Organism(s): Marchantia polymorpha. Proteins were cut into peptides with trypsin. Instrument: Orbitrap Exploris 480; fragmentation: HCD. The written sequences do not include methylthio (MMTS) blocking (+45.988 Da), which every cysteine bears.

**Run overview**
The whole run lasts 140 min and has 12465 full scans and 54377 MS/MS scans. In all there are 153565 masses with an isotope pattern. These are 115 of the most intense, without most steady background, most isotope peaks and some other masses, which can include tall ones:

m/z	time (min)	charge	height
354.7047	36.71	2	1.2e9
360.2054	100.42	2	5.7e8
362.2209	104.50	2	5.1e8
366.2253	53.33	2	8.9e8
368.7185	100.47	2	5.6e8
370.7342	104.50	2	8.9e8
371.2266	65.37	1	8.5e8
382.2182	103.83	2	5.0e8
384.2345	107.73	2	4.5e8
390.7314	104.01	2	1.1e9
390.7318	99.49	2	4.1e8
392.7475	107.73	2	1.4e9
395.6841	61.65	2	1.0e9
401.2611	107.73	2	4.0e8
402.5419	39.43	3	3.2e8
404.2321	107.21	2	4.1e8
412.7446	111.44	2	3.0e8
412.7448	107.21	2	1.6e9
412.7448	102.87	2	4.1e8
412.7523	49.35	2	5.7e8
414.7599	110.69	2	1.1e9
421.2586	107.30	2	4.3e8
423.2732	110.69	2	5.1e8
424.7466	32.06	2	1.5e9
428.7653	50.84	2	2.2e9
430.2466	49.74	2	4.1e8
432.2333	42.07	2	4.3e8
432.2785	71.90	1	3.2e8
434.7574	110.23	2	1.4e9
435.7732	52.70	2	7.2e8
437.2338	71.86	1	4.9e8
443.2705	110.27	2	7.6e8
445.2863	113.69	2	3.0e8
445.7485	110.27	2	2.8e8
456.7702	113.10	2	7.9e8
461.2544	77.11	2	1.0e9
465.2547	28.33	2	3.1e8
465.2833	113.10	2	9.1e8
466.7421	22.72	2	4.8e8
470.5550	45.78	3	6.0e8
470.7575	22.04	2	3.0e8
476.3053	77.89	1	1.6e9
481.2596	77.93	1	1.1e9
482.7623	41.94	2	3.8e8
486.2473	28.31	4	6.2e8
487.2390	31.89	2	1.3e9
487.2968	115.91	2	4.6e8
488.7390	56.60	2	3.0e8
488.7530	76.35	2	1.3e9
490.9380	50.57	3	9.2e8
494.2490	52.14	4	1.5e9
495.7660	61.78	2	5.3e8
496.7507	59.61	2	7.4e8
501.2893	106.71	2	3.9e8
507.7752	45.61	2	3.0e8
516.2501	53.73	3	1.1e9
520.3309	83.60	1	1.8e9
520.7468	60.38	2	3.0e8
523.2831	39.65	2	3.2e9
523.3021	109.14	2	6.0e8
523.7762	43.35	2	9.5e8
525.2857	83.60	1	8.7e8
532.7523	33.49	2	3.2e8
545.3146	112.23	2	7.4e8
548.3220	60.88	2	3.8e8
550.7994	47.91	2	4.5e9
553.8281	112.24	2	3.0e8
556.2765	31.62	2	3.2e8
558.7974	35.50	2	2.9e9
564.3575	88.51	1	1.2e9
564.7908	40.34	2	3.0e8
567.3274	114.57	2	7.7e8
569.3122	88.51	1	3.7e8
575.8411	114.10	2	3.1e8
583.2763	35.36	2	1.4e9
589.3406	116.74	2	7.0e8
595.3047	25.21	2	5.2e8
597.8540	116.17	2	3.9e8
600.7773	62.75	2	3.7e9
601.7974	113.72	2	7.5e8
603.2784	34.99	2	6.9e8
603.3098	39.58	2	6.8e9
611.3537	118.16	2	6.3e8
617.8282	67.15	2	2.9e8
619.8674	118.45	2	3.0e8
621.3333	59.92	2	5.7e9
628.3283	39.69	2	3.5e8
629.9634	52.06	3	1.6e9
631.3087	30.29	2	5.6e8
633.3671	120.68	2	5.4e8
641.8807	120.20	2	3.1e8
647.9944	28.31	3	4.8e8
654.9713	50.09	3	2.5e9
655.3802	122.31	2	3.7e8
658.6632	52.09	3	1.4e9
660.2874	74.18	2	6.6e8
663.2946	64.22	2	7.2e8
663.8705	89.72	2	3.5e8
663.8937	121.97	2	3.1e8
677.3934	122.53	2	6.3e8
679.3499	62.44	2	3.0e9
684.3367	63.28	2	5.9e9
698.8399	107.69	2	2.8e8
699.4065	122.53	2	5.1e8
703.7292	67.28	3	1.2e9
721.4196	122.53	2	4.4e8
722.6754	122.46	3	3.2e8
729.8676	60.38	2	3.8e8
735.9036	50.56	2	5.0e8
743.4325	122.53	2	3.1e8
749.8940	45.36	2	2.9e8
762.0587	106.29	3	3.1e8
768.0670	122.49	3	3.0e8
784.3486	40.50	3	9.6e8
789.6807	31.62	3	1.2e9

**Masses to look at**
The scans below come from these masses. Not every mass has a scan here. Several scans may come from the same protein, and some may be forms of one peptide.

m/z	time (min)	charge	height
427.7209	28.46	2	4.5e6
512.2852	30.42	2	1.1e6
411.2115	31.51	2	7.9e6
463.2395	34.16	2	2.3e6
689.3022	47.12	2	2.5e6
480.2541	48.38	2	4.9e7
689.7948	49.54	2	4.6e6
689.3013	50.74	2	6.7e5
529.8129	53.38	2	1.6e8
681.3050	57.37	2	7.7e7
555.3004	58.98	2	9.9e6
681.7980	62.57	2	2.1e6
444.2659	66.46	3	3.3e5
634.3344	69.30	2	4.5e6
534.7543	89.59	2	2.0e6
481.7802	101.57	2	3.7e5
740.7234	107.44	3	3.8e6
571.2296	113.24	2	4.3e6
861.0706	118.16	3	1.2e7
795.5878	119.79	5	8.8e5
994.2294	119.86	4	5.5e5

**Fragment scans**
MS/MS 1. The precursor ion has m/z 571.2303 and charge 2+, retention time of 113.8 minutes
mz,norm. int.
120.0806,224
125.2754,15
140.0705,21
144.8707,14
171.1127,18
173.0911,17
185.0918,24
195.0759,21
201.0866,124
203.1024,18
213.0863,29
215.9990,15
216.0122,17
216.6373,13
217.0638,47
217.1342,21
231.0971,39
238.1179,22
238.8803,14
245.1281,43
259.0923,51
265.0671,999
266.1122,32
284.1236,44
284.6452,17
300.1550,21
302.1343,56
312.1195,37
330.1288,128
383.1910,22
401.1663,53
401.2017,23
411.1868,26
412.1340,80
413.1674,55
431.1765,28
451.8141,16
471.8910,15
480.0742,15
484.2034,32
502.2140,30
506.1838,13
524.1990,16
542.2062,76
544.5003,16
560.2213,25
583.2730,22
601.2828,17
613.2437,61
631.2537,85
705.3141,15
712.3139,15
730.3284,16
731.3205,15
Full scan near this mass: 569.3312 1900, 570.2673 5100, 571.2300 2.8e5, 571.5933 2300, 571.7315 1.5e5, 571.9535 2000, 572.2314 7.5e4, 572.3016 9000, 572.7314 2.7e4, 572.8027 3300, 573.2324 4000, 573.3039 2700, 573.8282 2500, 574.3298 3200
Fragment assignments:
120.0806: imm(F)
171.1127: internal-AV
173.0911: internal-TA
201.0866: internal-AE
203.1024: a2
213.0863: b2-H2O
217.1342: internal-FP-CO
231.0971: b2
245.1281: internal-FP
259.0923: internal-EE
265.0671: y2
284.1236: b3-H2O
300.1550: internal-EAV
302.1343: b3
312.1195: internal-AEE-H2O
330.1288: internal-AEE
401.1663: internal-AEEA
412.1340: y3
413.1674: b4-H2O
431.1765: b4
542.2062: b5-H2O
560.2213: b5
613.2437: b6-H2O
631.2537: b6
712.3139: b7-H2O
730.3284: b7
Possible identities: {"ETAEEAVFPC": 0.99}

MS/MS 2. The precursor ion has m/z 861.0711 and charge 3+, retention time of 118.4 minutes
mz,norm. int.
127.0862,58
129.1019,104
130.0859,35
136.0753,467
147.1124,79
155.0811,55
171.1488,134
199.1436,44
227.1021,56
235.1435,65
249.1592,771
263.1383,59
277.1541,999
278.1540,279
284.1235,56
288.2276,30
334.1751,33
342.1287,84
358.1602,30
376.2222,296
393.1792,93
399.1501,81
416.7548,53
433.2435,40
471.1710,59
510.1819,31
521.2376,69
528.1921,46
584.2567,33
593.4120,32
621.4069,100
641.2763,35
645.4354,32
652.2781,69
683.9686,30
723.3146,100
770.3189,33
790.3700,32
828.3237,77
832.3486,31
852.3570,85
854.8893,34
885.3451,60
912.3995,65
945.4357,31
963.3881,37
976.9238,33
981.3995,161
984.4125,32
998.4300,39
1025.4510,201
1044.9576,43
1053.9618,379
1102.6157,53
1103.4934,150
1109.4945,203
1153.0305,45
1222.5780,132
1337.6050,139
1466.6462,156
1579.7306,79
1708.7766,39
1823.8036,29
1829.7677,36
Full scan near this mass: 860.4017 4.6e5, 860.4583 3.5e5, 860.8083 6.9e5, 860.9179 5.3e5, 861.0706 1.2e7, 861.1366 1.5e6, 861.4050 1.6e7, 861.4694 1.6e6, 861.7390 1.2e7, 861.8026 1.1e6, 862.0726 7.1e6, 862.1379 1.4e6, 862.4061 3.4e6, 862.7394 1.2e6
Fragment assignments:
127.0862: internal-GP-CO
129.1019: y1-H2O
130.0859: y1-NH3
136.0753: imm(Y)
147.1124: y1
155.0811: internal-GP
171.1488: internal-VV-CO
199.1436: internal-VV
227.1021: internal-PE
235.1435: internal-YV-CO
249.1592: a2
263.1383: internal-YV
277.1541: b2
278.1540: y2
284.1235: internal-GPE
342.1287: internal-PED
358.1602: internal-DEL
376.2222: b3
393.1792: y3
399.1501: internal-GPED
471.1710: internal-PEDE
521.2376: y4
584.2567: internal-PEDEL
652.2781: y5
723.3146: y6
790.3700: y13++
852.3570: y7
854.8893: y14++
912.3995: y15++
963.3881: y8-H2O
976.9238: y16++
981.3995: y8
1025.4510: y17++
1044.9576: y18-H2O++
1053.9618: y18++
1103.4934: y19++
1109.4945: y9
1153.0305: y20++
1222.5780: y10
1337.6050: y11
1466.6462: y12
1579.7306: y13
1708.7766: y14
1823.8036: y15
Possible identities: {"LYVVGPEDELEDIKEEAMQDMK": 0.99}

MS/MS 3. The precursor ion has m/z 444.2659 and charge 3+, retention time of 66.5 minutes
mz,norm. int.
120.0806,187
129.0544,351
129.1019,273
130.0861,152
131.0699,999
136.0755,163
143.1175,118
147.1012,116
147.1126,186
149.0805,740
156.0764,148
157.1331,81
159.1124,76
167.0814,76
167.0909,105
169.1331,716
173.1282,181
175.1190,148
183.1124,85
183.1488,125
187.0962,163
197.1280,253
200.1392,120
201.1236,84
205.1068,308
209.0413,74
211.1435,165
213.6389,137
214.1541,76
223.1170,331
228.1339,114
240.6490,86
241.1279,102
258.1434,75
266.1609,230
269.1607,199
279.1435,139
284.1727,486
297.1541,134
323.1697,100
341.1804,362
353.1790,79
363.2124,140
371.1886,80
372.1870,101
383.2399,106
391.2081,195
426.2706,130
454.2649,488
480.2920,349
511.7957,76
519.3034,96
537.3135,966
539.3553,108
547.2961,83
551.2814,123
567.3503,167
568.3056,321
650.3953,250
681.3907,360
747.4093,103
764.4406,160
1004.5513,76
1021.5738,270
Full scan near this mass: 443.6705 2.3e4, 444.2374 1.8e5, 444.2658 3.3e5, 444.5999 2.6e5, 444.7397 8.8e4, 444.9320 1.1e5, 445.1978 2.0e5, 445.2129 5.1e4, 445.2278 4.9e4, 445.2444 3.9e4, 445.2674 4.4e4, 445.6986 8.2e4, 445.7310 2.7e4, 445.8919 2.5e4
Fragment assignments:
129.1019: y1-H2O
130.0861: y1-NH3
147.1126: y1
183.1488: a2
211.1435: b2
240.6490: y4++
258.1434: internal-SGI
266.1609: y2-H2O
269.1607: y5++
284.1727: y2
341.1804: internal-PVSG
372.1870: internal-SGIN
383.2399: y3
391.2081: internal-GPVH
426.2706: a5
454.2649: b5
480.2920: y4
537.3135: y5
539.3553: a6
567.3503: b6
568.3056: internal-PVSGIN
650.3953: y6
681.3907: b7
747.4093: y7-NH3
764.4406: y7
1004.5513: y10-NH3
1021.5738: y10
Possible identities: {"IPVSGINIGPVHK": 0.99}

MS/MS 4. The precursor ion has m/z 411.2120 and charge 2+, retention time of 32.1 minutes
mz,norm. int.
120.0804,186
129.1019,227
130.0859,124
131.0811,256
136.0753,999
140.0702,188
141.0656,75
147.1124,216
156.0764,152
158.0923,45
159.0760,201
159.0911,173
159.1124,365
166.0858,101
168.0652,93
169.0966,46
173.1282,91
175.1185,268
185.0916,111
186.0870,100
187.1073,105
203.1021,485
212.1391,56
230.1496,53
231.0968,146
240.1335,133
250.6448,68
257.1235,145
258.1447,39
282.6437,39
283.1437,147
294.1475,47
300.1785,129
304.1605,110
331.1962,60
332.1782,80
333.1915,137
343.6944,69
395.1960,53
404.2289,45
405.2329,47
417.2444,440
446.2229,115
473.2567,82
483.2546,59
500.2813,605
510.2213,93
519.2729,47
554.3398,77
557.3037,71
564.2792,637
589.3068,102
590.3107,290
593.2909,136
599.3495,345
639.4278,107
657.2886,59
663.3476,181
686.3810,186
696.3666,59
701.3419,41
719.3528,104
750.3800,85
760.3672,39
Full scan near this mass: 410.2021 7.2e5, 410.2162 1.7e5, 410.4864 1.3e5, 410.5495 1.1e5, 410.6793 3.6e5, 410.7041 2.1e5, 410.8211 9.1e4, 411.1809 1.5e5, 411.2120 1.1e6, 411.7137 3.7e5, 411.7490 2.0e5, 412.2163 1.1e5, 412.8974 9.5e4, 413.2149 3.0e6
Fragment assignments:
131.0811: a2
141.0656: b2-H2O
158.0923: y1-NH3
159.0760: b2
175.1185: y1
230.1496: a3
240.1335: b3-H2O
250.6448: y4-CH4SO++
258.1447: b3
282.6437: y4++
300.1785: y5-CH4SO++
304.1605: y2
332.1782: y5++
417.2444: y3
500.2813: y4-CH4SO
564.2792: y4
599.3495: y5-CH4SO
663.3476: y5
686.3810: y6-CH4SO
750.3800: y6
Possible identities: {"ASVM(ox)LER": 0.99}

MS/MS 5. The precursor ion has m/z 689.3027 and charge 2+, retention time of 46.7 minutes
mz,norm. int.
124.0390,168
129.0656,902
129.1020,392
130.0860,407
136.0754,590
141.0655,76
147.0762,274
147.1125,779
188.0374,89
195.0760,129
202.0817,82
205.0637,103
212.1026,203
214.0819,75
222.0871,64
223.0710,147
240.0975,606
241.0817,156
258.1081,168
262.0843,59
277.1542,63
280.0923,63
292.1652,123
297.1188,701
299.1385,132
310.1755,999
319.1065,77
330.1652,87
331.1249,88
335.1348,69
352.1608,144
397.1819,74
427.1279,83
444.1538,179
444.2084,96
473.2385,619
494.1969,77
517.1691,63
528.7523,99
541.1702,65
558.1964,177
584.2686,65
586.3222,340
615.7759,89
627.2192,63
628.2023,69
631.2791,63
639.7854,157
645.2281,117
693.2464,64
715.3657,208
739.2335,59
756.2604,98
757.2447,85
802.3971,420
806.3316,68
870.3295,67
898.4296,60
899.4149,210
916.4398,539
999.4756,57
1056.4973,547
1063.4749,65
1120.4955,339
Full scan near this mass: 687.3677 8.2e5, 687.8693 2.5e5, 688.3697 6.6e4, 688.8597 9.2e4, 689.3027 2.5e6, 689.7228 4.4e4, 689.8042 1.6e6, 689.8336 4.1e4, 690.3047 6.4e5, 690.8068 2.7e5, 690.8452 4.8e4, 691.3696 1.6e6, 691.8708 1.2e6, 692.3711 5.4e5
Fragment assignments:
129.1020: y1-H2O
130.0860: y1-NH3
136.0754: imm(Y)
147.1125: y1
202.0817: internal-NS
205.0637: internal-GM(ox)
240.0975: b2-H2O
241.0817: b2-NH3
258.1081: b2
262.0843: internal-M(ox)N
277.1542: internal-LY
292.1652: y2-H2O
297.1188: b3-H2O
310.1755: y2
319.1065: internal-GM(ox)N
330.1652: internal-SEL
331.1249: internal-NSE
444.1538: b4-H2O
444.2084: internal-NSEL
473.2385: y3
558.1964: b5-H2O
586.3222: y4
615.7759: y10-H2O++
645.2281: b6-H2O
715.3657: y5
802.3971: y6
898.4296: y7-H2O
899.4149: y7-NH3
916.4398: y7
999.4756: y8-CH4SO
1056.4973: y9-CH4SO
1063.4749: y8
1120.4955: y9
Possible identities: {"EQGM(ox)NSELYYK": 0.99}

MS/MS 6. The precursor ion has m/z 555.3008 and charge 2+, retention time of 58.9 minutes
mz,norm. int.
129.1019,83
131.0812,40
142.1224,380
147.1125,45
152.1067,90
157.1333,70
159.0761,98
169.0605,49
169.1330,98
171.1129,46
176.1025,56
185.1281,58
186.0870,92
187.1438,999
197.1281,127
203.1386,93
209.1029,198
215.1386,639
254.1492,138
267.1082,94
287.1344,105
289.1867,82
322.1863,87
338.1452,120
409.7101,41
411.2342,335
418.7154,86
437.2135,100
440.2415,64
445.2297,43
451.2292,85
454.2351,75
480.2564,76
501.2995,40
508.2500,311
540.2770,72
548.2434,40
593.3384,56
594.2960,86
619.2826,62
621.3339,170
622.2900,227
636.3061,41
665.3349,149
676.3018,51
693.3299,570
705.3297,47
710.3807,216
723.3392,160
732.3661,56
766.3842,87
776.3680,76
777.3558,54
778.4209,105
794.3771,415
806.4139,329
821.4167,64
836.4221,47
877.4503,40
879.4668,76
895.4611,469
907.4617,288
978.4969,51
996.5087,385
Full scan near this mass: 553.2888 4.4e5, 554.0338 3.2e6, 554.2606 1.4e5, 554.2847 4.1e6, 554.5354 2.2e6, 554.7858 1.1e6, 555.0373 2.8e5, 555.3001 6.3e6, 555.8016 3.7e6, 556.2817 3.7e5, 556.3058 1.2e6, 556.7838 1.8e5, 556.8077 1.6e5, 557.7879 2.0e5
Fragment assignments:
131.0812: internal-TG-CO
159.0761: internal-TG
171.1129: internal-GL
185.1281: y2-H2O
186.0870: internal-GQ
187.1438: a2
197.1281: b2-H2O
203.1386: y2
209.1029: internal-HA
215.1386: b2
254.1492: b3-H2O
267.1082: internal-EH
287.1344: internal-TGQ
322.1863: internal-HAI
338.1452: internal-EHA
409.7101: b8-H2O++
411.2342: y4
418.7154: b8++
437.2135: internal-GLEH
445.2297: b9-H2O++
451.2292: internal-LEHA
454.2351: b9++
540.2770: y5
710.3807: y7
821.4167: y8-NH3
836.4221: b8
877.4503: y9-H2O
879.4668: a9
895.4611: y9
907.4617: b9
978.4969: y10-H2O
996.5087: y10
Possible identities: {"ITGQGLEHAIA": 0.99}

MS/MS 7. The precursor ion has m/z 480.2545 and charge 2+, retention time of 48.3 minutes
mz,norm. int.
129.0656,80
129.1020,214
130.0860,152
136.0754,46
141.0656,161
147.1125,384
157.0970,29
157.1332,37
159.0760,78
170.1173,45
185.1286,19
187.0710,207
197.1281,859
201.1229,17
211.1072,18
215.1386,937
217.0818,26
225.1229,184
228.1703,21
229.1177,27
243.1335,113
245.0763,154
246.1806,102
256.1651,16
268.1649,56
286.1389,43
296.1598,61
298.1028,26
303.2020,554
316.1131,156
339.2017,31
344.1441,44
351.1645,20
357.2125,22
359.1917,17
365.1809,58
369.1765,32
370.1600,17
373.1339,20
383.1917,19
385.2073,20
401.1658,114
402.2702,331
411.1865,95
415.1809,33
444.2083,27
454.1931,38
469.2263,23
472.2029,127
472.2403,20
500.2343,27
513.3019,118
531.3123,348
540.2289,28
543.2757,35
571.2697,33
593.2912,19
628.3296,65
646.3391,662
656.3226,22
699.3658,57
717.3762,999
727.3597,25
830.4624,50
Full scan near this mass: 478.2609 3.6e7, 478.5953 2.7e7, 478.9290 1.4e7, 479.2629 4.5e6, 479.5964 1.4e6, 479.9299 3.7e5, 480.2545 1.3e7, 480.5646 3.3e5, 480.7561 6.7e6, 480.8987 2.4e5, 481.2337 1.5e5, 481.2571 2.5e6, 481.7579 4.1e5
Fragment assignments:
129.1020: y1-H2O
130.0860: y1-NH3
147.1125: y1
157.0970: internal-VG
157.1332: internal-LA-CO
159.0760: internal-AD-CO
185.1286: internal-LA
187.0710: internal-AD
201.1229: internal-EV-CO
211.1072: internal-EV-H2O
215.1386: a2
217.0818: internal-DE-CO
225.1229: b2-H2O
228.1703: y2-H2O
229.1177: internal-EV
243.1335: b2
245.0763: internal-DE
246.1806: y2
256.1651: internal-VGV
286.1389: internal-EVG
296.1598: b3-H2O
298.1028: internal-ADE-H2O
303.2020: y3
316.1131: internal-ADE
344.1441: internal-DEV
359.1917: y7++
385.2073: internal-EVGV
401.1658: internal-DEVG
402.2702: y4
411.1865: b4-H2O
415.1809: internal-ADEV
513.3019: y5-H2O
531.3123: y5
540.2289: b5-H2O
628.3296: y6-H2O
646.3391: y6
699.3658: y7-H2O
717.3762: y7
830.4624: y8
Possible identities: {"ELADEVGVK": 0.99}

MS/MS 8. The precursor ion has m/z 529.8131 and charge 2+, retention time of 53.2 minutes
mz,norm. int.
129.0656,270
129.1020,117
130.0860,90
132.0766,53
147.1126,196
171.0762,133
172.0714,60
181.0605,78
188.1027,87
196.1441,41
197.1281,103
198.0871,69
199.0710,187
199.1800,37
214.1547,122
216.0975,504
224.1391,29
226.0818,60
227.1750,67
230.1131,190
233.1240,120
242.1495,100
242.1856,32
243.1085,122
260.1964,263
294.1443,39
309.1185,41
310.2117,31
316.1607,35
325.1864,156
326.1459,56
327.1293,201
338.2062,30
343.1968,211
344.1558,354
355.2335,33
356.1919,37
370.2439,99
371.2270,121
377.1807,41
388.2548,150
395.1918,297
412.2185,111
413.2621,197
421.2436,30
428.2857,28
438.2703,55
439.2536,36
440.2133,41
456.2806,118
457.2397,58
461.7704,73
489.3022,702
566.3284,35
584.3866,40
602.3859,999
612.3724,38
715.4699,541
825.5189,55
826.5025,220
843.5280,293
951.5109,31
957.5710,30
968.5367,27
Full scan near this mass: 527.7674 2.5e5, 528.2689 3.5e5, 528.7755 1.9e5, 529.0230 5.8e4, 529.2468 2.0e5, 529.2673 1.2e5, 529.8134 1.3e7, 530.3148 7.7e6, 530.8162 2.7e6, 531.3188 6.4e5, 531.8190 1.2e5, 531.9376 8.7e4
Fragment assignments:
129.1020: y1-H2O
130.0860: y1-NH3
147.1126: y1
188.1027: a2
198.0871: b2-H2O
199.0710: b2-NH3
199.1800: internal-II-CO
214.1547: internal-QI-CO
216.0975: b2
227.1750: internal-II
230.1131: internal-TQ
242.1495: internal-QI
242.1856: y2-H2O
243.1085: internal-NQ
260.1964: y2
316.1607: a3
325.1864: internal-ITQ-H2O
326.1459: b3-H2O
327.1293: b3-NH3
343.1968: internal-ITQ
344.1558: b3
355.2335: internal-QII
356.1919: internal-NQI
370.2439: y3-H2O
371.2270: y3-NH3
388.2548: y3
413.2621: y7-H2O++
440.2133: b4-NH3
456.2806: internal-QIIT
457.2397: b4
489.3022: y4
602.3859: y5
715.4699: y6
825.5189: y7-H2O
826.5025: y7-NH3
843.5280: y7
957.5710: y8
Possible identities: {"TNQIITQLK": 0.99}

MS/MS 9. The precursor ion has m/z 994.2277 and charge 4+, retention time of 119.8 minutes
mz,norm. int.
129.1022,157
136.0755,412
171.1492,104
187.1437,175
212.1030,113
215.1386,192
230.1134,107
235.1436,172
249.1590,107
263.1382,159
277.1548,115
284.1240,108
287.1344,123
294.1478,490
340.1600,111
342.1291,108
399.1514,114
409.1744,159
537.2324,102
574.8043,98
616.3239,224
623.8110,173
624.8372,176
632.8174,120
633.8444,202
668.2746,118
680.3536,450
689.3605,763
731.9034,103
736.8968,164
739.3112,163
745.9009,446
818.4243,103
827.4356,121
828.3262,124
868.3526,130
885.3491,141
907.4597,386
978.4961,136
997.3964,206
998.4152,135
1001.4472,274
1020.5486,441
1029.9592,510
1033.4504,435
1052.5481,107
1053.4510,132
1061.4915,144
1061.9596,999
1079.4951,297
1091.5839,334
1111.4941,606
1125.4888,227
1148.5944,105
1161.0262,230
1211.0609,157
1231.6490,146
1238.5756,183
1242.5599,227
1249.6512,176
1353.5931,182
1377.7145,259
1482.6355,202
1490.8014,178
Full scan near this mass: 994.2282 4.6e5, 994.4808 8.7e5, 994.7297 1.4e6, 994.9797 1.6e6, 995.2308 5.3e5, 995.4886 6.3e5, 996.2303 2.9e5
Fragment assignments:
129.1022: y1-H2O
136.0755: imm(Y)
187.1437: a2
212.1030: internal-TQ-H2O
215.1386: b2
230.1134: internal-TQ
235.1436: internal-YV-CO
249.1590: internal-LY-CO
263.1382: internal-YV
277.1548: internal-LY
284.1240: internal-GPE
287.1344: internal-TGQ
294.1478: y2
342.1291: internal-PED
399.1514: internal-GPED
409.1744: y3
537.2324: y4
574.8043: b12++
616.3239: b13-H2O++
668.2746: y5
680.3536: b14-H2O++
689.3605: b14++
736.8968: b15-H2O++
739.3112: y6
745.9009: b15++
827.4356: b16++
868.3526: y7
907.4597: b9
997.3964: y8
1001.4472: y17-CH4SO++
1020.5486: b10
1029.9592: y18-CH4SO++
1033.4504: y17++
1053.4510: y18-NH3++
1061.4915: y9-CH4SO
1061.9596: y18++
1079.4951: y19-CH4SO++
1091.5839: b11
1111.4941: y19++
1125.4888: y9
1148.5944: b12
1161.0262: y20++
1231.6490: b13-H2O
1238.5756: y10
1242.5599: y21++
1249.6512: b13
1353.5931: y11
1377.7145: b14
1482.6355: y12
1490.8014: b15
Possible identities: {"ITGQGLEHAIAGTQLYVVGPEDELEDIKEEAMQDM(ox)K": 0.99}

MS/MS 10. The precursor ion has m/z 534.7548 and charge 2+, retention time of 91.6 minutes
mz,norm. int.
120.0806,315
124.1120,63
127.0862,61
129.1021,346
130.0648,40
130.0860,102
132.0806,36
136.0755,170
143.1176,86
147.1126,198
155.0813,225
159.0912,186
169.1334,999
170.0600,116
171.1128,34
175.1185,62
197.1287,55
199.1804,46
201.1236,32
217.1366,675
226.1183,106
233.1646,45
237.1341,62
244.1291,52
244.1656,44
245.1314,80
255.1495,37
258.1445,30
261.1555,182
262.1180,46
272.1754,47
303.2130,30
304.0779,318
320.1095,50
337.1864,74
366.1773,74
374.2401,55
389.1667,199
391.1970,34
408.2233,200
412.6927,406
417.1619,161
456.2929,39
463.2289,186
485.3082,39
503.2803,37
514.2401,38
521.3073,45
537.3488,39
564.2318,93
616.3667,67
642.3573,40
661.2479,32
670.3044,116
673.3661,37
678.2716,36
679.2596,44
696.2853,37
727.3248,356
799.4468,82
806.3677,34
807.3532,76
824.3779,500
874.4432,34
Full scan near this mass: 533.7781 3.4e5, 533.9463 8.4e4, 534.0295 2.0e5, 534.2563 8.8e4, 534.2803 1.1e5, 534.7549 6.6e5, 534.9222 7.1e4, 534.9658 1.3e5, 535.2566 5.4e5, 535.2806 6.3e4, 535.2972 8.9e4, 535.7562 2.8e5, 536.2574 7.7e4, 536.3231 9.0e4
Fragment assignments:
120.0806: imm(F)
127.0862: internal-PG-CO
129.1021: y1-H2O
130.0860: y1-NH3
147.1126: y1
155.0813: internal-PG
217.1366: a2
244.1291: y2-NH3
245.1314: b2
261.1555: y2
262.1180: internal-FN
304.0779: internal-PGC
320.1095: internal-GCI
391.1970: y3-NH3
408.2233: y3
412.6927: y7++
417.1619: internal-PGCI
521.3073: y4
564.2318: internal-PGCIF
670.3044: y5
678.2716: internal-PGCIFN
727.3248: y6
807.3532: y7-NH3
824.3779: y7
Possible identities: {"LMPGCIFNK": 0.99}

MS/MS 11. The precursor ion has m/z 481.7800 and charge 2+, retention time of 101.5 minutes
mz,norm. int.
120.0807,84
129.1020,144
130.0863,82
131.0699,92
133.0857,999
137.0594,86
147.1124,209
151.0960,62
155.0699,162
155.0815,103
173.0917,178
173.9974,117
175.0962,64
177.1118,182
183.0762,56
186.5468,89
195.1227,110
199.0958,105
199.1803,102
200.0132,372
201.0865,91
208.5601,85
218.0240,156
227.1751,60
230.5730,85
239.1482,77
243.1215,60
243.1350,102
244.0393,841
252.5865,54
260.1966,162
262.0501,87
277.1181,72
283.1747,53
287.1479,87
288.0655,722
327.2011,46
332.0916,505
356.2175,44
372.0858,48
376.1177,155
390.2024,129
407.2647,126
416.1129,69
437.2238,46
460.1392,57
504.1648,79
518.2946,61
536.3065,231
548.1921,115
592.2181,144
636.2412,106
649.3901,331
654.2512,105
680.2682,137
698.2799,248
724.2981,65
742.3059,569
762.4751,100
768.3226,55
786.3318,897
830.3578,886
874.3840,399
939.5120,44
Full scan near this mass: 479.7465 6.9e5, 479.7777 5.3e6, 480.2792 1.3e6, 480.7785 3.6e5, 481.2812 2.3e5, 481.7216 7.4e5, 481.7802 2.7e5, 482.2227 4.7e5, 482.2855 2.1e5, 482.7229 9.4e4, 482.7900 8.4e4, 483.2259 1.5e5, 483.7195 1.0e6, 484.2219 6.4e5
Fragment assignments:
120.0807: imm(F)
129.1020: y1-H2O
130.0863: y1-NH3
147.1124: y1
173.0917: a2
183.0762: b2-H2O
201.0865: b2
260.1966: y2
407.2647: y3
518.2946: y4-H2O
536.3065: y4
649.3901: y5
762.4751: y6
Possible identities: {"EALLEFLK": 0.90}

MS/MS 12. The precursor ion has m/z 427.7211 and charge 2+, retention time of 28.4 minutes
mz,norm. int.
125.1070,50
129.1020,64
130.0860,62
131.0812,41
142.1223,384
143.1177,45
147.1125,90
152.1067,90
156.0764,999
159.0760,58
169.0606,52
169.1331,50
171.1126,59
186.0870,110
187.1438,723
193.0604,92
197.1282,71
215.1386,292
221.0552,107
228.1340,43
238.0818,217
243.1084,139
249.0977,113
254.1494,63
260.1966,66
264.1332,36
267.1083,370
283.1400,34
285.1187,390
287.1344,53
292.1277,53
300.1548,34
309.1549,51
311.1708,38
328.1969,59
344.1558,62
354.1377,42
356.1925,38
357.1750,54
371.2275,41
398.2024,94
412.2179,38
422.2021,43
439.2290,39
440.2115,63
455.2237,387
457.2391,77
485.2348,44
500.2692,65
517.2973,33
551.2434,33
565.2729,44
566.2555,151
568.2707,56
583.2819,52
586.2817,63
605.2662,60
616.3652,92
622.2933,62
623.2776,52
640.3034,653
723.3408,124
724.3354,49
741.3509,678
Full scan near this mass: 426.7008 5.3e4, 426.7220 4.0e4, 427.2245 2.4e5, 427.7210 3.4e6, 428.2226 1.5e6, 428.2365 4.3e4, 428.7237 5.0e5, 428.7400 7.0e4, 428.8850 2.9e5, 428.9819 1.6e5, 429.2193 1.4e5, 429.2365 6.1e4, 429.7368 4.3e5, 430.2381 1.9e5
Relative to scan 6, the neutral mass is about 255.16 Da lighter. The peaks in common include that scan's b2. Shifted by that mass: scan 6's y4 to 156.0764 (y1 here), y5 to 285.1187 (y2 here), y7 to 455.2237 (y4 here), y9 to 640.3034 (y6 here), y10 to 741.3509 (y7 here).
Fragment assignments:
131.0812: internal-TG-CO
143.1177: internal-GL-CO
156.0764: y1
159.0760: internal-TG
171.1126: internal-GL
186.0870: internal-GQ
187.1438: a2
197.1282: b2-H2O
215.1386: b2
243.1084: internal-GQG
254.1494: b3-H2O
267.1083: y2-H2O
283.1400: y5-H2O++
285.1187: y2
287.1344: internal-TGQ
300.1548: internal-GLE
344.1558: internal-TGQG
356.1925: internal-GQGL
398.2024: y3
439.2290: b5-H2O
440.2115: b5-NH3
455.2237: y4
457.2391: b5
565.2729: y5-H2O
566.2555: y5-NH3
583.2819: y5
622.2933: y6-H2O
623.2776: y6-NH3
640.3034: y6
723.3408: y7-H2O
741.3509: y7
Possible identities: {"ITGQGLEH": 0.99}

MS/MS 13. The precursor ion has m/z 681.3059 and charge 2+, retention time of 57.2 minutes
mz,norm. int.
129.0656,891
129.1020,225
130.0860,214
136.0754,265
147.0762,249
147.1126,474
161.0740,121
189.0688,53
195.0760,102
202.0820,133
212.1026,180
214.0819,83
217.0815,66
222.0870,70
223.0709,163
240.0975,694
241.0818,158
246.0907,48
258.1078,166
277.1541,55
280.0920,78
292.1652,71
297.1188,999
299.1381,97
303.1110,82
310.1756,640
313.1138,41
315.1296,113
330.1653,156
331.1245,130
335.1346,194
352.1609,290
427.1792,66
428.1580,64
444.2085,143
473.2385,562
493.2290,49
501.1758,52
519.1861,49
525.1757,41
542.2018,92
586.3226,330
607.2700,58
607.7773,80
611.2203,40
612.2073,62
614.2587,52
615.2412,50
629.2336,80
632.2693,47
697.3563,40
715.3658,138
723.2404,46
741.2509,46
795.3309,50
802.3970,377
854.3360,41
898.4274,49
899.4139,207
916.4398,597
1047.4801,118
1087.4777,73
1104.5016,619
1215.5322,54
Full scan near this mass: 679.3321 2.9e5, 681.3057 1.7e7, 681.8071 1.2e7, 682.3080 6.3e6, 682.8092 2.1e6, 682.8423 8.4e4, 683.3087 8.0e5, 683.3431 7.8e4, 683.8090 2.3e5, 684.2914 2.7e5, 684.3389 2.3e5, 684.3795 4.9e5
Against scan 5, this peptide measures about 15.99 Da lighter. Recurring here: scan 5's b2, y1, y2, y3, y4, y5, y6 and y7. Moved by the same mass: that scan's y8 to 1047.4801, y9 to 1104.5016.
Fragment assignments:
129.1020: y1-H2O
130.0860: y1-NH3
136.0754: imm(Y)
147.1126: y1
161.0740: internal-GM-CO
189.0688: internal-GM
202.0820: internal-NS
217.0815: internal-SE
240.0975: b2-H2O
241.0818: b2-NH3
246.0907: internal-MN
258.1078: b2
277.1541: internal-LY
292.1652: y2-H2O
297.1188: b3-H2O
303.1110: internal-GMN
310.1756: y2
313.1138: internal-NSE-H2O
315.1296: b3
330.1653: internal-SEL
331.1245: internal-NSE
428.1580: b4-H2O
444.2085: internal-NSEL
473.2385: y3
493.2290: internal-SELY
542.2018: b5-H2O
586.3226: y4
607.7773: y10-H2O++
629.2336: b6-H2O
697.3563: y5-H2O
715.3658: y5
802.3970: y6
898.4274: y7-H2O
899.4139: y7-NH3
916.4398: y7
1047.4801: y8
1087.4777: y9-NH3
1104.5016: y9
1215.5322: y10-NH3
Possible identities: {"EQGMNSELYYK": 0.99}

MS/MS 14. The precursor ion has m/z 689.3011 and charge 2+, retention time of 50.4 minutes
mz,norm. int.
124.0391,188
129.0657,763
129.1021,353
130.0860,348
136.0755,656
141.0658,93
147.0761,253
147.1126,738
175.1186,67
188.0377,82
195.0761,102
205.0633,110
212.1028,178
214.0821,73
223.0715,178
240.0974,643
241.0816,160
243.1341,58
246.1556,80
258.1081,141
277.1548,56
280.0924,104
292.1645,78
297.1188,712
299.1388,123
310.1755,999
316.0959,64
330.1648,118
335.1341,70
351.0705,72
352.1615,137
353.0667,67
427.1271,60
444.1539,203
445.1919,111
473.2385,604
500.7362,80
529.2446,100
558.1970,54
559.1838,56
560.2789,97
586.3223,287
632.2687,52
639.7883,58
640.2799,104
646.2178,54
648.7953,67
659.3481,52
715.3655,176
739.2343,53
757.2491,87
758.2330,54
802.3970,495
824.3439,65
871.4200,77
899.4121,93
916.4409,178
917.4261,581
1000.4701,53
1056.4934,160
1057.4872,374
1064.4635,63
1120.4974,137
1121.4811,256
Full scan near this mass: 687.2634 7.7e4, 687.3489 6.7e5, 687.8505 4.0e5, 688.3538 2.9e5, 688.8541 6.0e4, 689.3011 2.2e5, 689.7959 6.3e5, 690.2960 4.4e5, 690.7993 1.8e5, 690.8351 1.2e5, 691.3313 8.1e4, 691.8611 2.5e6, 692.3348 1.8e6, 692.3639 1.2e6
Same precursor as scan 5, but 4 min later. Recurring here: that scan's y1, y2, y3, y4, y5, y6, y7 and y9.
Fragment assignments:
129.1021: y1-H2O
130.0860: y1-NH3
136.0755: imm(Y)
147.1126: y1
205.0633: internal-GM(ox)
240.0974: b2-H2O
241.0816: b2-NH3
243.1341: internal-EL
258.1081: b2
277.1548: internal-LY
292.1645: y2-H2O
297.1188: b3-H2O
310.1755: y2
330.1648: internal-SEL
444.1539: b4-H2O
473.2385: y3
558.1970: b5-H2O
559.1838: b5-NH3
586.3223: y4
646.2178: b6-NH3
715.3655: y5
802.3970: y6
899.4121: y7-NH3
916.4409: y7
1056.4934: y9-CH4SO
1120.4974: y9
Possible identities: {"EQGM(ox)NSELYYK": 0.99}

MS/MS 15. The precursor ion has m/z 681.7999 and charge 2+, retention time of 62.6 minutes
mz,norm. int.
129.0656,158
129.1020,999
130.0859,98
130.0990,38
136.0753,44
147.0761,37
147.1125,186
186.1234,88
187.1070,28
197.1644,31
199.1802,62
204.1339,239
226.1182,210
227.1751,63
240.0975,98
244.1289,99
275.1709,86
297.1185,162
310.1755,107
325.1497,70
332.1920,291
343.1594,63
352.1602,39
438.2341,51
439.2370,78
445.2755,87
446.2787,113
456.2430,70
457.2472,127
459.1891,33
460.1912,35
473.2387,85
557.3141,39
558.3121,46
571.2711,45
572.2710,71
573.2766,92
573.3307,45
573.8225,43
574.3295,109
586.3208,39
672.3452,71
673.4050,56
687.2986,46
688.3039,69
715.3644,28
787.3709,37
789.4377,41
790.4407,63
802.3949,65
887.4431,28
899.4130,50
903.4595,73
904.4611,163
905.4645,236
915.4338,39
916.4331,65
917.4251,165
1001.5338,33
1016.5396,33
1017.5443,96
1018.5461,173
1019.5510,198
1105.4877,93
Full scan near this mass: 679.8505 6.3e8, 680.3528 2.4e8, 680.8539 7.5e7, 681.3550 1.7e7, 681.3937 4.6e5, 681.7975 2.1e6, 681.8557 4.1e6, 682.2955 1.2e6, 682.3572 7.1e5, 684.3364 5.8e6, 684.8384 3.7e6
Against scan 13, the neutral mass is about 0.99 Da heavier. Recurring here: scan 13's y1, y2, y3, y4, y5 and y6. Moved by the same mass: that scan's y7 to 917.4251, y9 to 1105.4877.
Fragment assignments:
129.1020: y1-H2O
130.0859: y1-NH3
136.0753: imm(Y)
147.1125: y1
240.0975: b2-H2O
297.1185: b3-H2O
310.1755: y2
473.2387: y3
586.3208: y4
715.3644: y5
802.3949: y6
899.4130: y7-H2O
917.4251: y7
1105.4877: y9
Possible identities: {"EQGMN(deam)SELYYK": 0.90}

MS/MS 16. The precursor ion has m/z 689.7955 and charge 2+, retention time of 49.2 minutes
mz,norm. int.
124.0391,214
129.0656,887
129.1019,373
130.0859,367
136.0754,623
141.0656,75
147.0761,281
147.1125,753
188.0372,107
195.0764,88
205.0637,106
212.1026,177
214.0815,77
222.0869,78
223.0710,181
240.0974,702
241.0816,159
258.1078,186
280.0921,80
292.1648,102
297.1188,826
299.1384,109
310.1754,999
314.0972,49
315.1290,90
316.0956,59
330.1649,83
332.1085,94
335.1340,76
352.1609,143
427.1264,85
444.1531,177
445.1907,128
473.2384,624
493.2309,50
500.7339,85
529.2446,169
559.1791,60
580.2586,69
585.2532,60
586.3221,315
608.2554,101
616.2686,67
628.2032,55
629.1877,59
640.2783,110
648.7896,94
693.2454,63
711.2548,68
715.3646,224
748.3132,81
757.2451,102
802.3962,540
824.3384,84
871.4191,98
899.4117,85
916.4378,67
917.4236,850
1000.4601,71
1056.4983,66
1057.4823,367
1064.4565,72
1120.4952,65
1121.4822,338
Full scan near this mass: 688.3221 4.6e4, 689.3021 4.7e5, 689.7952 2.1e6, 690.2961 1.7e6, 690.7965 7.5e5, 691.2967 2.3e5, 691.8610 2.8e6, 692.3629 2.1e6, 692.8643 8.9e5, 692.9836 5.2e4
Against scan 5, the neutral mass is about 0.99 Da heavier. The peaks in common include that scan's b2, y1, y2, y3, y4, y5 and y6. Moved by the same mass: scan 5's y7 to 917.4236, y8 to 1064.4565, y9 to 1121.4822.
Fragment assignments:
129.1019: y1-H2O
130.0859: y1-NH3
136.0754: imm(Y)
147.1125: y1
205.0637: internal-GM(ox)
240.0974: b2-H2O
241.0816: b2-NH3
258.1078: b2
292.1648: y2-H2O
297.1188: b3-H2O
310.1754: y2
314.0972: internal-N(deam)SE-H2O
315.1290: b3
330.1649: internal-SEL
332.1085: internal-N(deam)SE
444.1531: b4-H2O
445.1907: internal-N(deam)SEL
473.2384: y3
493.2309: internal-SELY
559.1791: b5-H2O
586.3221: y4
616.2686: y10-H2O++
715.3646: y5
802.3962: y6
899.4117: y7-H2O
917.4236: y7
1000.4601: y8-CH4SO
1057.4823: y9-CH4SO
1064.4565: y8
1121.4822: y9
Possible identities: {"EQGM(ox)N(deam)SELYYK": 0.99}

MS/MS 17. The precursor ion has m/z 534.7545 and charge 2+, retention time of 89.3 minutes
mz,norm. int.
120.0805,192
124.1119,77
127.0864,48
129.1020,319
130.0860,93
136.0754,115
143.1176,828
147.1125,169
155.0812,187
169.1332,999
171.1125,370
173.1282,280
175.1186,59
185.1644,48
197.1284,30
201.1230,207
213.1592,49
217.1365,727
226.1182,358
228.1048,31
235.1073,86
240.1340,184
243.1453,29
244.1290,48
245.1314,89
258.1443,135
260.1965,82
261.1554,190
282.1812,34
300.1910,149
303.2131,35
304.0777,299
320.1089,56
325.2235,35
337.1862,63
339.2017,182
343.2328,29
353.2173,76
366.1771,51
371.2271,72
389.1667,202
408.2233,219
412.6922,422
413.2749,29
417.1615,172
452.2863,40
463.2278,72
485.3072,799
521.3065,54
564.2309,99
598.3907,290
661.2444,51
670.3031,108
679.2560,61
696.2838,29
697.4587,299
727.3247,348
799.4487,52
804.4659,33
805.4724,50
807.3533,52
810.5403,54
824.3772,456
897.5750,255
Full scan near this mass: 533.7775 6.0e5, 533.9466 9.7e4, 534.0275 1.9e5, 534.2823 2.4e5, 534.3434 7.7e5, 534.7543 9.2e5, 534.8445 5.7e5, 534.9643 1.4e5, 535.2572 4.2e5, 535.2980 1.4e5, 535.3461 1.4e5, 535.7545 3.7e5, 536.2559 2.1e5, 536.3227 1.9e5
The same precursor as scan 10, but 2 min earlier. Shared peaks include scan 10's y1, y2, y3, y4, y5, y6, y7 and y7++.
Fragment assignments:
120.0805: imm(F)
129.1020: y1-H2O
130.0860: y1-NH3
147.1125: y1
217.1365: a2
243.1453: y2-H2O
244.1290: y2-NH3
245.1314: b2
261.1554: y2
304.0777: internal-PGC
320.1089: internal-GCI
408.2233: y3
412.6922: y7++
417.1615: internal-PGCI
521.3065: y4
564.2309: internal-PGCIF
670.3031: y5
727.3247: y6
807.3533: y7-NH3
824.3772: y7
Possible identities: {"LMPGCIFNK": 0.99}
Likely interfering peptide: AVSLVLPQLK/2 at m/z 534.34, with b2 171.1125, b3 258.1443, y2 260.1965, b4 371.2271, y4 485.3072, y5 598.3907, y6 697.4587, y7 810.5403, y8 897.5750

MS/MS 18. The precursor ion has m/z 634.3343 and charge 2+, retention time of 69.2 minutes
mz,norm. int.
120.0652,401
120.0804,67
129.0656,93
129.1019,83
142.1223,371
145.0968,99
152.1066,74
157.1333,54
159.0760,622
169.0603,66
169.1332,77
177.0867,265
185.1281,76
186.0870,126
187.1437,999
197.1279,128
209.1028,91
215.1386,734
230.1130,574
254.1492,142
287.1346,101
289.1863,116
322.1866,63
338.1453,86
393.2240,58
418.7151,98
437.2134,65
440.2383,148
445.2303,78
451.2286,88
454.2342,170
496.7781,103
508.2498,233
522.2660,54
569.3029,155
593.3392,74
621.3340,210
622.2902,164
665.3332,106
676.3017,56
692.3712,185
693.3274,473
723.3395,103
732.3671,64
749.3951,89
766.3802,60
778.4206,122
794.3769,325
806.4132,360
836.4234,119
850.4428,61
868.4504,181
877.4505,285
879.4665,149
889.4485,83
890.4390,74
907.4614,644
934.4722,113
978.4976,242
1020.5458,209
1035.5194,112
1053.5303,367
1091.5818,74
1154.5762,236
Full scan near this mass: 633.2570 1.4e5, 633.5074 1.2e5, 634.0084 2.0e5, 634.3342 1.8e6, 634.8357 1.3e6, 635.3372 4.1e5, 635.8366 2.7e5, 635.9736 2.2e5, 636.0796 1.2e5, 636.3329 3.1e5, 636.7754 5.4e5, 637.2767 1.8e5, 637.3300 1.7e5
Against scan 6, the neutral mass is about 158.07 Da heavier. The peaks in common include that scan's b2, b8, b8++, b9 and b9++. Moved by the same mass: scan 6's y4 to 569.3029 (y6 here), y7 to 868.4504 (y9 here), y9 to 1053.5303 (y11 here), y10 to 1154.5762 (y12 here).
Fragment assignments:
120.0652: y1
129.0656: internal-AG
157.1333: internal-AI-CO
159.0760: y2-H2O
177.0867: y2
185.1281: internal-AI
186.0870: internal-GQ
187.1437: a2
197.1279: b2-H2O
209.1028: internal-HA
215.1386: b2
230.1130: y3-H2O
254.1492: b3-H2O
287.1346: internal-TGQ
322.1866: internal-HAI
338.1453: internal-EHA
393.2240: internal-HAIA
418.7151: b8++
437.2134: internal-GLEH
445.2303: b9-H2O++
451.2286: internal-LEHA
454.2342: b9++
569.3029: y6
836.4234: b8
850.4428: y9-H2O
868.4504: y9
879.4665: a9
889.4485: b9-H2O
890.4390: b9-NH3
907.4614: b9
978.4976: y10-H2O
1020.5458: b10
1035.5194: y11-H2O
1053.5303: y11
1091.5818: b11
1154.5762: y12
Possible identities: {"ITGQGLEHAIAGT": 0.99}

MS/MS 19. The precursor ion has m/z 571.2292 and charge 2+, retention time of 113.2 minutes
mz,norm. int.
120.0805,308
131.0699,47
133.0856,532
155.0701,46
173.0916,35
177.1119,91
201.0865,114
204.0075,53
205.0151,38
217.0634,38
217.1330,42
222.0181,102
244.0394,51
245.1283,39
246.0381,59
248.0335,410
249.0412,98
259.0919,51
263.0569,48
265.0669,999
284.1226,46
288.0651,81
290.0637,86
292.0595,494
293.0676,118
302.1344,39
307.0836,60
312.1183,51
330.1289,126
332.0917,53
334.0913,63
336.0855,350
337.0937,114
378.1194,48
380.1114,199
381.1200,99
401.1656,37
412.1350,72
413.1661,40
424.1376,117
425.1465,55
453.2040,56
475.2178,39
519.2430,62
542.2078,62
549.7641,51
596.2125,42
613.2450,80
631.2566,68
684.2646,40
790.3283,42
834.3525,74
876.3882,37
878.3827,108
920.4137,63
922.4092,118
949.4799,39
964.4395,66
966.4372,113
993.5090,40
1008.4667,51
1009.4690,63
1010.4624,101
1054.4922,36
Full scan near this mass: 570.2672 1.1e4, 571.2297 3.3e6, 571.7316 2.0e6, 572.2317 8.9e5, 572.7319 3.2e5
The same precursor as scan 1. The peaks in common include scan 1's b3, b6, y2 and y3.
Fragment assignments:
120.0805: imm(F)
265.0669: y2
284.1226: b3-H2O
302.1344: b3
312.1183: internal-AEE-H2O
330.1289: internal-AEE
401.1656: internal-AEEA
412.1350: y3
413.1661: b4-H2O
542.2078: b5-H2O
613.2450: b6-H2O
631.2566: b6
Possible identities: {"ETAEEAVFPC": 0.70}

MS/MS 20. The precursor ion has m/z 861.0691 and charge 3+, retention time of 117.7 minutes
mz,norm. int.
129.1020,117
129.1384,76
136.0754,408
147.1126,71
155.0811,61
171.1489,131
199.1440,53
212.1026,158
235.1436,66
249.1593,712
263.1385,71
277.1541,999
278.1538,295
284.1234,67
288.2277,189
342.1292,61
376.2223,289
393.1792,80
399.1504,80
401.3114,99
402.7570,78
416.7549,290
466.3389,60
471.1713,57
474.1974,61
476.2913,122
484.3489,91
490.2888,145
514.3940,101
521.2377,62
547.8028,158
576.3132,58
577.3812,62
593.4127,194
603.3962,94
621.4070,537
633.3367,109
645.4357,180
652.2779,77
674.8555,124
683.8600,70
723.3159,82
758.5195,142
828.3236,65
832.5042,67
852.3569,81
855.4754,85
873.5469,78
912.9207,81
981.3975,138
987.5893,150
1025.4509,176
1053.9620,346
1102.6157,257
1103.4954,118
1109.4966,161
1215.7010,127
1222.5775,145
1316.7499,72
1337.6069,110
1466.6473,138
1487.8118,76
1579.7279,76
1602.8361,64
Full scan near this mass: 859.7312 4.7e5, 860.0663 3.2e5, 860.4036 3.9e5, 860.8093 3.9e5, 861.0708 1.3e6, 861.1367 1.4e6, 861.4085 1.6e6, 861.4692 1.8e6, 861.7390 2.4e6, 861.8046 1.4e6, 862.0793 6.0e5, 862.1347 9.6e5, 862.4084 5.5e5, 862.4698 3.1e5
Same precursor as scan 2. Shared peaks include scan 2's y9, y10, y11, y12, y13, y17++, y18++ and y19++.
Fragment assignments:
129.1020: y1-H2O
136.0754: imm(Y)
147.1126: y1
155.0811: internal-GP
171.1489: internal-VV-CO
199.1440: internal-VV
235.1436: internal-YV-CO
249.1593: a2
263.1385: internal-YV
277.1541: b2
278.1538: y2
284.1234: internal-GPE
342.1292: internal-PED
376.2223: b3
393.1792: y3
399.1504: internal-GPED
471.1713: internal-PEDE
521.2377: y4
652.2779: y5
723.3159: y6
852.3569: y7
981.3975: y8
1025.4509: y17++
1053.9620: y18++
1103.4954: y19++
1109.4966: y9
1222.5775: y10
1337.6069: y11
1466.6473: y12
1579.7279: y13
Possible identities: {"LYVVGPEDELEDIKEEAMQDMK": 0.99}

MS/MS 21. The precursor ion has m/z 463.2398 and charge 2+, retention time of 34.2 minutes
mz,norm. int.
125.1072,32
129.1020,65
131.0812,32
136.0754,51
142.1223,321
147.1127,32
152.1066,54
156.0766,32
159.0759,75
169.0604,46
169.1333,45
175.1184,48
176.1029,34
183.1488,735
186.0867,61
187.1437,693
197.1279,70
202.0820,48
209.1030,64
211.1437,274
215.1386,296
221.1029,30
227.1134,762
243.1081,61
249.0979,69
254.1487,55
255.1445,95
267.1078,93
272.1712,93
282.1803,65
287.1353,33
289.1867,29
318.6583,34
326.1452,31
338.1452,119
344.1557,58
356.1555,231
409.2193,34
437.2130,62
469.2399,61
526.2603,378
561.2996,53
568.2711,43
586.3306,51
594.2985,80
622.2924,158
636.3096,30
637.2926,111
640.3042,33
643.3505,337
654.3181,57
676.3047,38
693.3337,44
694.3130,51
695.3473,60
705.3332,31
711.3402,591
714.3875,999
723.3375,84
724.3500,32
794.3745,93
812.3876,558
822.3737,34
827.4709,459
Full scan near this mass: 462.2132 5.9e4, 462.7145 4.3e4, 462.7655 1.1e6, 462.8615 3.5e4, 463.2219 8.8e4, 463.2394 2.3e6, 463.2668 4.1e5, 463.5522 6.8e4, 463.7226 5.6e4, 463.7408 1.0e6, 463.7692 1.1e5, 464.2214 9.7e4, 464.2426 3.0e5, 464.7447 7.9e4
Compared with scan 12, this peptide measures about 71.04 Da heavier. The peaks in common include that scan's b2. Shifted by that mass: scan 12's y1 to 227.1134 (y2 here), y2 to 356.1555 (y3 here), y3 to 469.2399 (y4 here), y4 to 526.2603 (y5 here), y5 to 654.3181 (y6 here).
Fragment assignments:
131.0812: internal-TG-CO
159.0759: internal-TG
186.0867: internal-GQ
187.1437: a2
197.1279: b2-H2O
209.1030: y2-H2O
215.1386: b2
227.1134: y2
243.1081: internal-GQG
249.0979: internal-EH-H2O
254.1487: b3-H2O
267.1078: internal-EH
287.1353: internal-TGQ
318.6583: y6-H2O++
338.1452: y3-H2O
344.1557: internal-TGQG
356.1555: y3
437.2130: internal-GLEH
469.2399: y4
526.2603: y5
636.3096: y6-H2O
637.2926: y6-NH3
654.3181: y6
693.3337: y7-H2O
694.3130: y7-NH3
711.3402: y7
794.3745: y8-H2O
812.3876: y8
Possible identities: {"ITGQGLEHA": 0.99}

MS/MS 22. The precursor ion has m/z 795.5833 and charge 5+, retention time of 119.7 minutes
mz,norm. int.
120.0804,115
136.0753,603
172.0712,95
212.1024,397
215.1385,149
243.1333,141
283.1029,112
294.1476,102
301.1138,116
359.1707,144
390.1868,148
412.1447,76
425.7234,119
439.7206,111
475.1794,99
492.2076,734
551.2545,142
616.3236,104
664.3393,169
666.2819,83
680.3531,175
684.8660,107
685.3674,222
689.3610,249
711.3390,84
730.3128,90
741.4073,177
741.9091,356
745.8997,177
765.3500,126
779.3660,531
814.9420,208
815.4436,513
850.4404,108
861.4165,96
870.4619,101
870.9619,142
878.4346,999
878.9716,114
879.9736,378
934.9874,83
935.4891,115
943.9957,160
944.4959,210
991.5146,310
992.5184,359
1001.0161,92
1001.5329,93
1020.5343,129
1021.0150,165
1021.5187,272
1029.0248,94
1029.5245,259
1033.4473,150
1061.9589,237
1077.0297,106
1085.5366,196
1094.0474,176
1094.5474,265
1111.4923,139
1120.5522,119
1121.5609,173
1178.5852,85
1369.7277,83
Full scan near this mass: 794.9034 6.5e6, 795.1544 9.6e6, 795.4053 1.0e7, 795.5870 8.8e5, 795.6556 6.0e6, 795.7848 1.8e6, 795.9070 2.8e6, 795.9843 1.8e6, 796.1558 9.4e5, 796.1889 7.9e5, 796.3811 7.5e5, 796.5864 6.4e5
The same neutral mass as scan 9, in a different charge state and at about the same time. Shared peaks include that scan's b2, b14++, b15++, y2, y17++, y18++ and y19++.
Fragment assignments:
136.0753: imm(Y)
215.1385: b2
294.1476: y2
616.3236: b13-H2O++
680.3531: b14-H2O++
689.3610: b14++
745.8997: b15++
1033.4473: y17++
1061.9589: y18++
1111.4923: y19++
Possible identities: {"ITGQGLEHAIAGTQLYVVGPEDELEDIKEEAMQDM(ox)K": 0.55}

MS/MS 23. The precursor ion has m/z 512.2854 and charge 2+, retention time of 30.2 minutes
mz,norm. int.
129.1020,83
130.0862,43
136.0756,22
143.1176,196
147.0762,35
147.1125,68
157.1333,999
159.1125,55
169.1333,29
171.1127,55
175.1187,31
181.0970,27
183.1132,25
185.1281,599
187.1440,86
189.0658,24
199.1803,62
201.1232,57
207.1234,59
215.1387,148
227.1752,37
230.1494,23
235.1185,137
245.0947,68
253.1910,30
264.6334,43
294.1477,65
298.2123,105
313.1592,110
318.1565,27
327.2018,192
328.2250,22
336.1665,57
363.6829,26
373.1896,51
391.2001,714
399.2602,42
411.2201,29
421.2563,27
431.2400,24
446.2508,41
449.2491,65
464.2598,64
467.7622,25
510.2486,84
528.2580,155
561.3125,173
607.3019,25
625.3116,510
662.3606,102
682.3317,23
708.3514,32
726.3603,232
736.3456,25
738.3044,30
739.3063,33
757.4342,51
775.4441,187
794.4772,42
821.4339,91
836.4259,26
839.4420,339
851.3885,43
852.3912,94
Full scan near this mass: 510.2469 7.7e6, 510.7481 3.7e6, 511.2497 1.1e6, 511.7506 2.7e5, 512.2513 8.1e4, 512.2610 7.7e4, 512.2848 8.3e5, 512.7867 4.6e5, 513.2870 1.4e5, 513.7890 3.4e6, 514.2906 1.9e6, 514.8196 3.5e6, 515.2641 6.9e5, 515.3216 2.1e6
Fragment assignments:
129.1020: y1-H2O
130.0862: y1-NH3
147.1125: y1
157.1333: a2
185.1281: b2
187.1440: internal-LT-CO
199.1803: internal-LL-CO
207.1234: internal-PH-CO
215.1387: internal-LT
227.1752: internal-LL
230.1494: y2-CH4SO
235.1185: internal-PH
245.0947: internal-PM(ox)
264.6334: y4++
294.1477: y2
298.2123: b3
313.1592: y5++
318.1565: internal-TPH-H2O
327.2018: y3-CH4SO
328.2250: internal-LLT
336.1665: internal-TPH
363.6829: y6++
373.1896: y3-H2O
391.2001: y3
399.2602: b4
411.2201: y7-H2O++
449.2491: internal-LTPH
464.2598: y4-CH4SO
467.7622: y8-H2O++
510.2486: y4-H2O
528.2580: y4
561.3125: y5-CH4SO
625.3116: y5
662.3606: y6-CH4SO
708.3514: y6-H2O
726.3603: y6
775.4441: y7-CH4SO
821.4339: y7-H2O
839.4420: y7
Possible identities: {"ALLTPHPM(ox)K": 0.99}

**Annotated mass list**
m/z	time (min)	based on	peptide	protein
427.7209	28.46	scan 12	ITGQGLEH	Eukaryotic translation initiation factor 5B (A0A176VVP8)
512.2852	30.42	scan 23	ALLTPHPM(ox)K	Eukaryotic translation initiation factor 5B (A0A176VVP8)
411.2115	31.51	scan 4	ASVM(ox)LER	Eukaryotic translation initiation factor 5B (A0A176VVP8)
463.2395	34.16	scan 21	ITGQGLEHA	Eukaryotic translation initiation factor 5B (A0A176VVP8)
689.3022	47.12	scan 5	EQGM(ox)NSELYYK	Eukaryotic translation initiation factor 5B (A0A176VVP8)
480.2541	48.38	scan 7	ELADEVGVK	Eukaryotic translation initiation factor 5B (A0A176VVP8)
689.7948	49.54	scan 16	EQGM(ox)N(deam)SELYYK	Eukaryotic translation initiation factor 5B (A0A176VVP8)
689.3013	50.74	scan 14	EQGM(ox)NSELYYK	Eukaryotic translation initiation factor 5B (A0A176VVP8)
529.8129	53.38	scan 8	TNQIITQLK	Eukaryotic translation initiation factor 5B (A0A176VVP8)
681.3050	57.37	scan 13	EQGMNSELYYK	Eukaryotic translation initiation factor 5B (A0A176VVP8)
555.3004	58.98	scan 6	ITGQGLEHAIA	Eukaryotic translation initiation factor 5B (A0A176VVP8)
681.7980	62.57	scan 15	EQGMN(deam)SELYYK	Eukaryotic translation initiation factor 5B (A0A176VVP8)
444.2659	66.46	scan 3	IPVSGINIGPVHK	Eukaryotic translation initiation factor 5B (A0A176VVP8)
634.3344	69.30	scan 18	ITGQGLEHAIAGT	Eukaryotic translation initiation factor 5B (A0A176VVP8)
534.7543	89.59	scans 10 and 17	LMPGCIFNK	Eukaryotic translation initiation factor 5B (A0A176VVP8)
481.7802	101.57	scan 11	EALLEFLK	Eukaryotic translation initiation factor 5B (A0A176VVP8)
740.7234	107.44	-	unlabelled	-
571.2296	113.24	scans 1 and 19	ETAEEAVFPC	Eukaryotic translation initiation factor 5B (A0A176VVP8)
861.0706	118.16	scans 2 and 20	LYVVGPEDELEDIKEEAMQDMK	Eukaryotic translation initiation factor 5B (A0A176VVP8)
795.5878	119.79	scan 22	ITGQGLEHAIAGTQLYVVGPEDELEDIKEEAMQDM(ox)K (uncertain)	Eukaryotic translation initiation factor 5B (A0A176VVP8), if the peptide is right
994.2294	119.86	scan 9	ITGQGLEHAIAGTQLYVVGPEDELEDIKEEAMQDM(ox)K	Eukaryotic translation initiation factor 5B (A0A176VVP8)

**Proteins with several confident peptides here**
- Scans 1, 2, 3, 4, 5, 6, 7, 8, 9, 10, 11, 12, 13, 14, 15, 16, 17, 18, 20, 21 and 23: 15 peptides of Eukaryotic translation initiation factor 5B (AXG93_4242s1090, A0A176VVP8). These scans cover residues 1103-1122, 1215-1223, 1245-1280, 1304-1311, 1317-1329, 1335-1341, 1362-1370, 1398-1407 and 1411-1419 of its 1601 residues. Scans 19 and 22 may belong here too.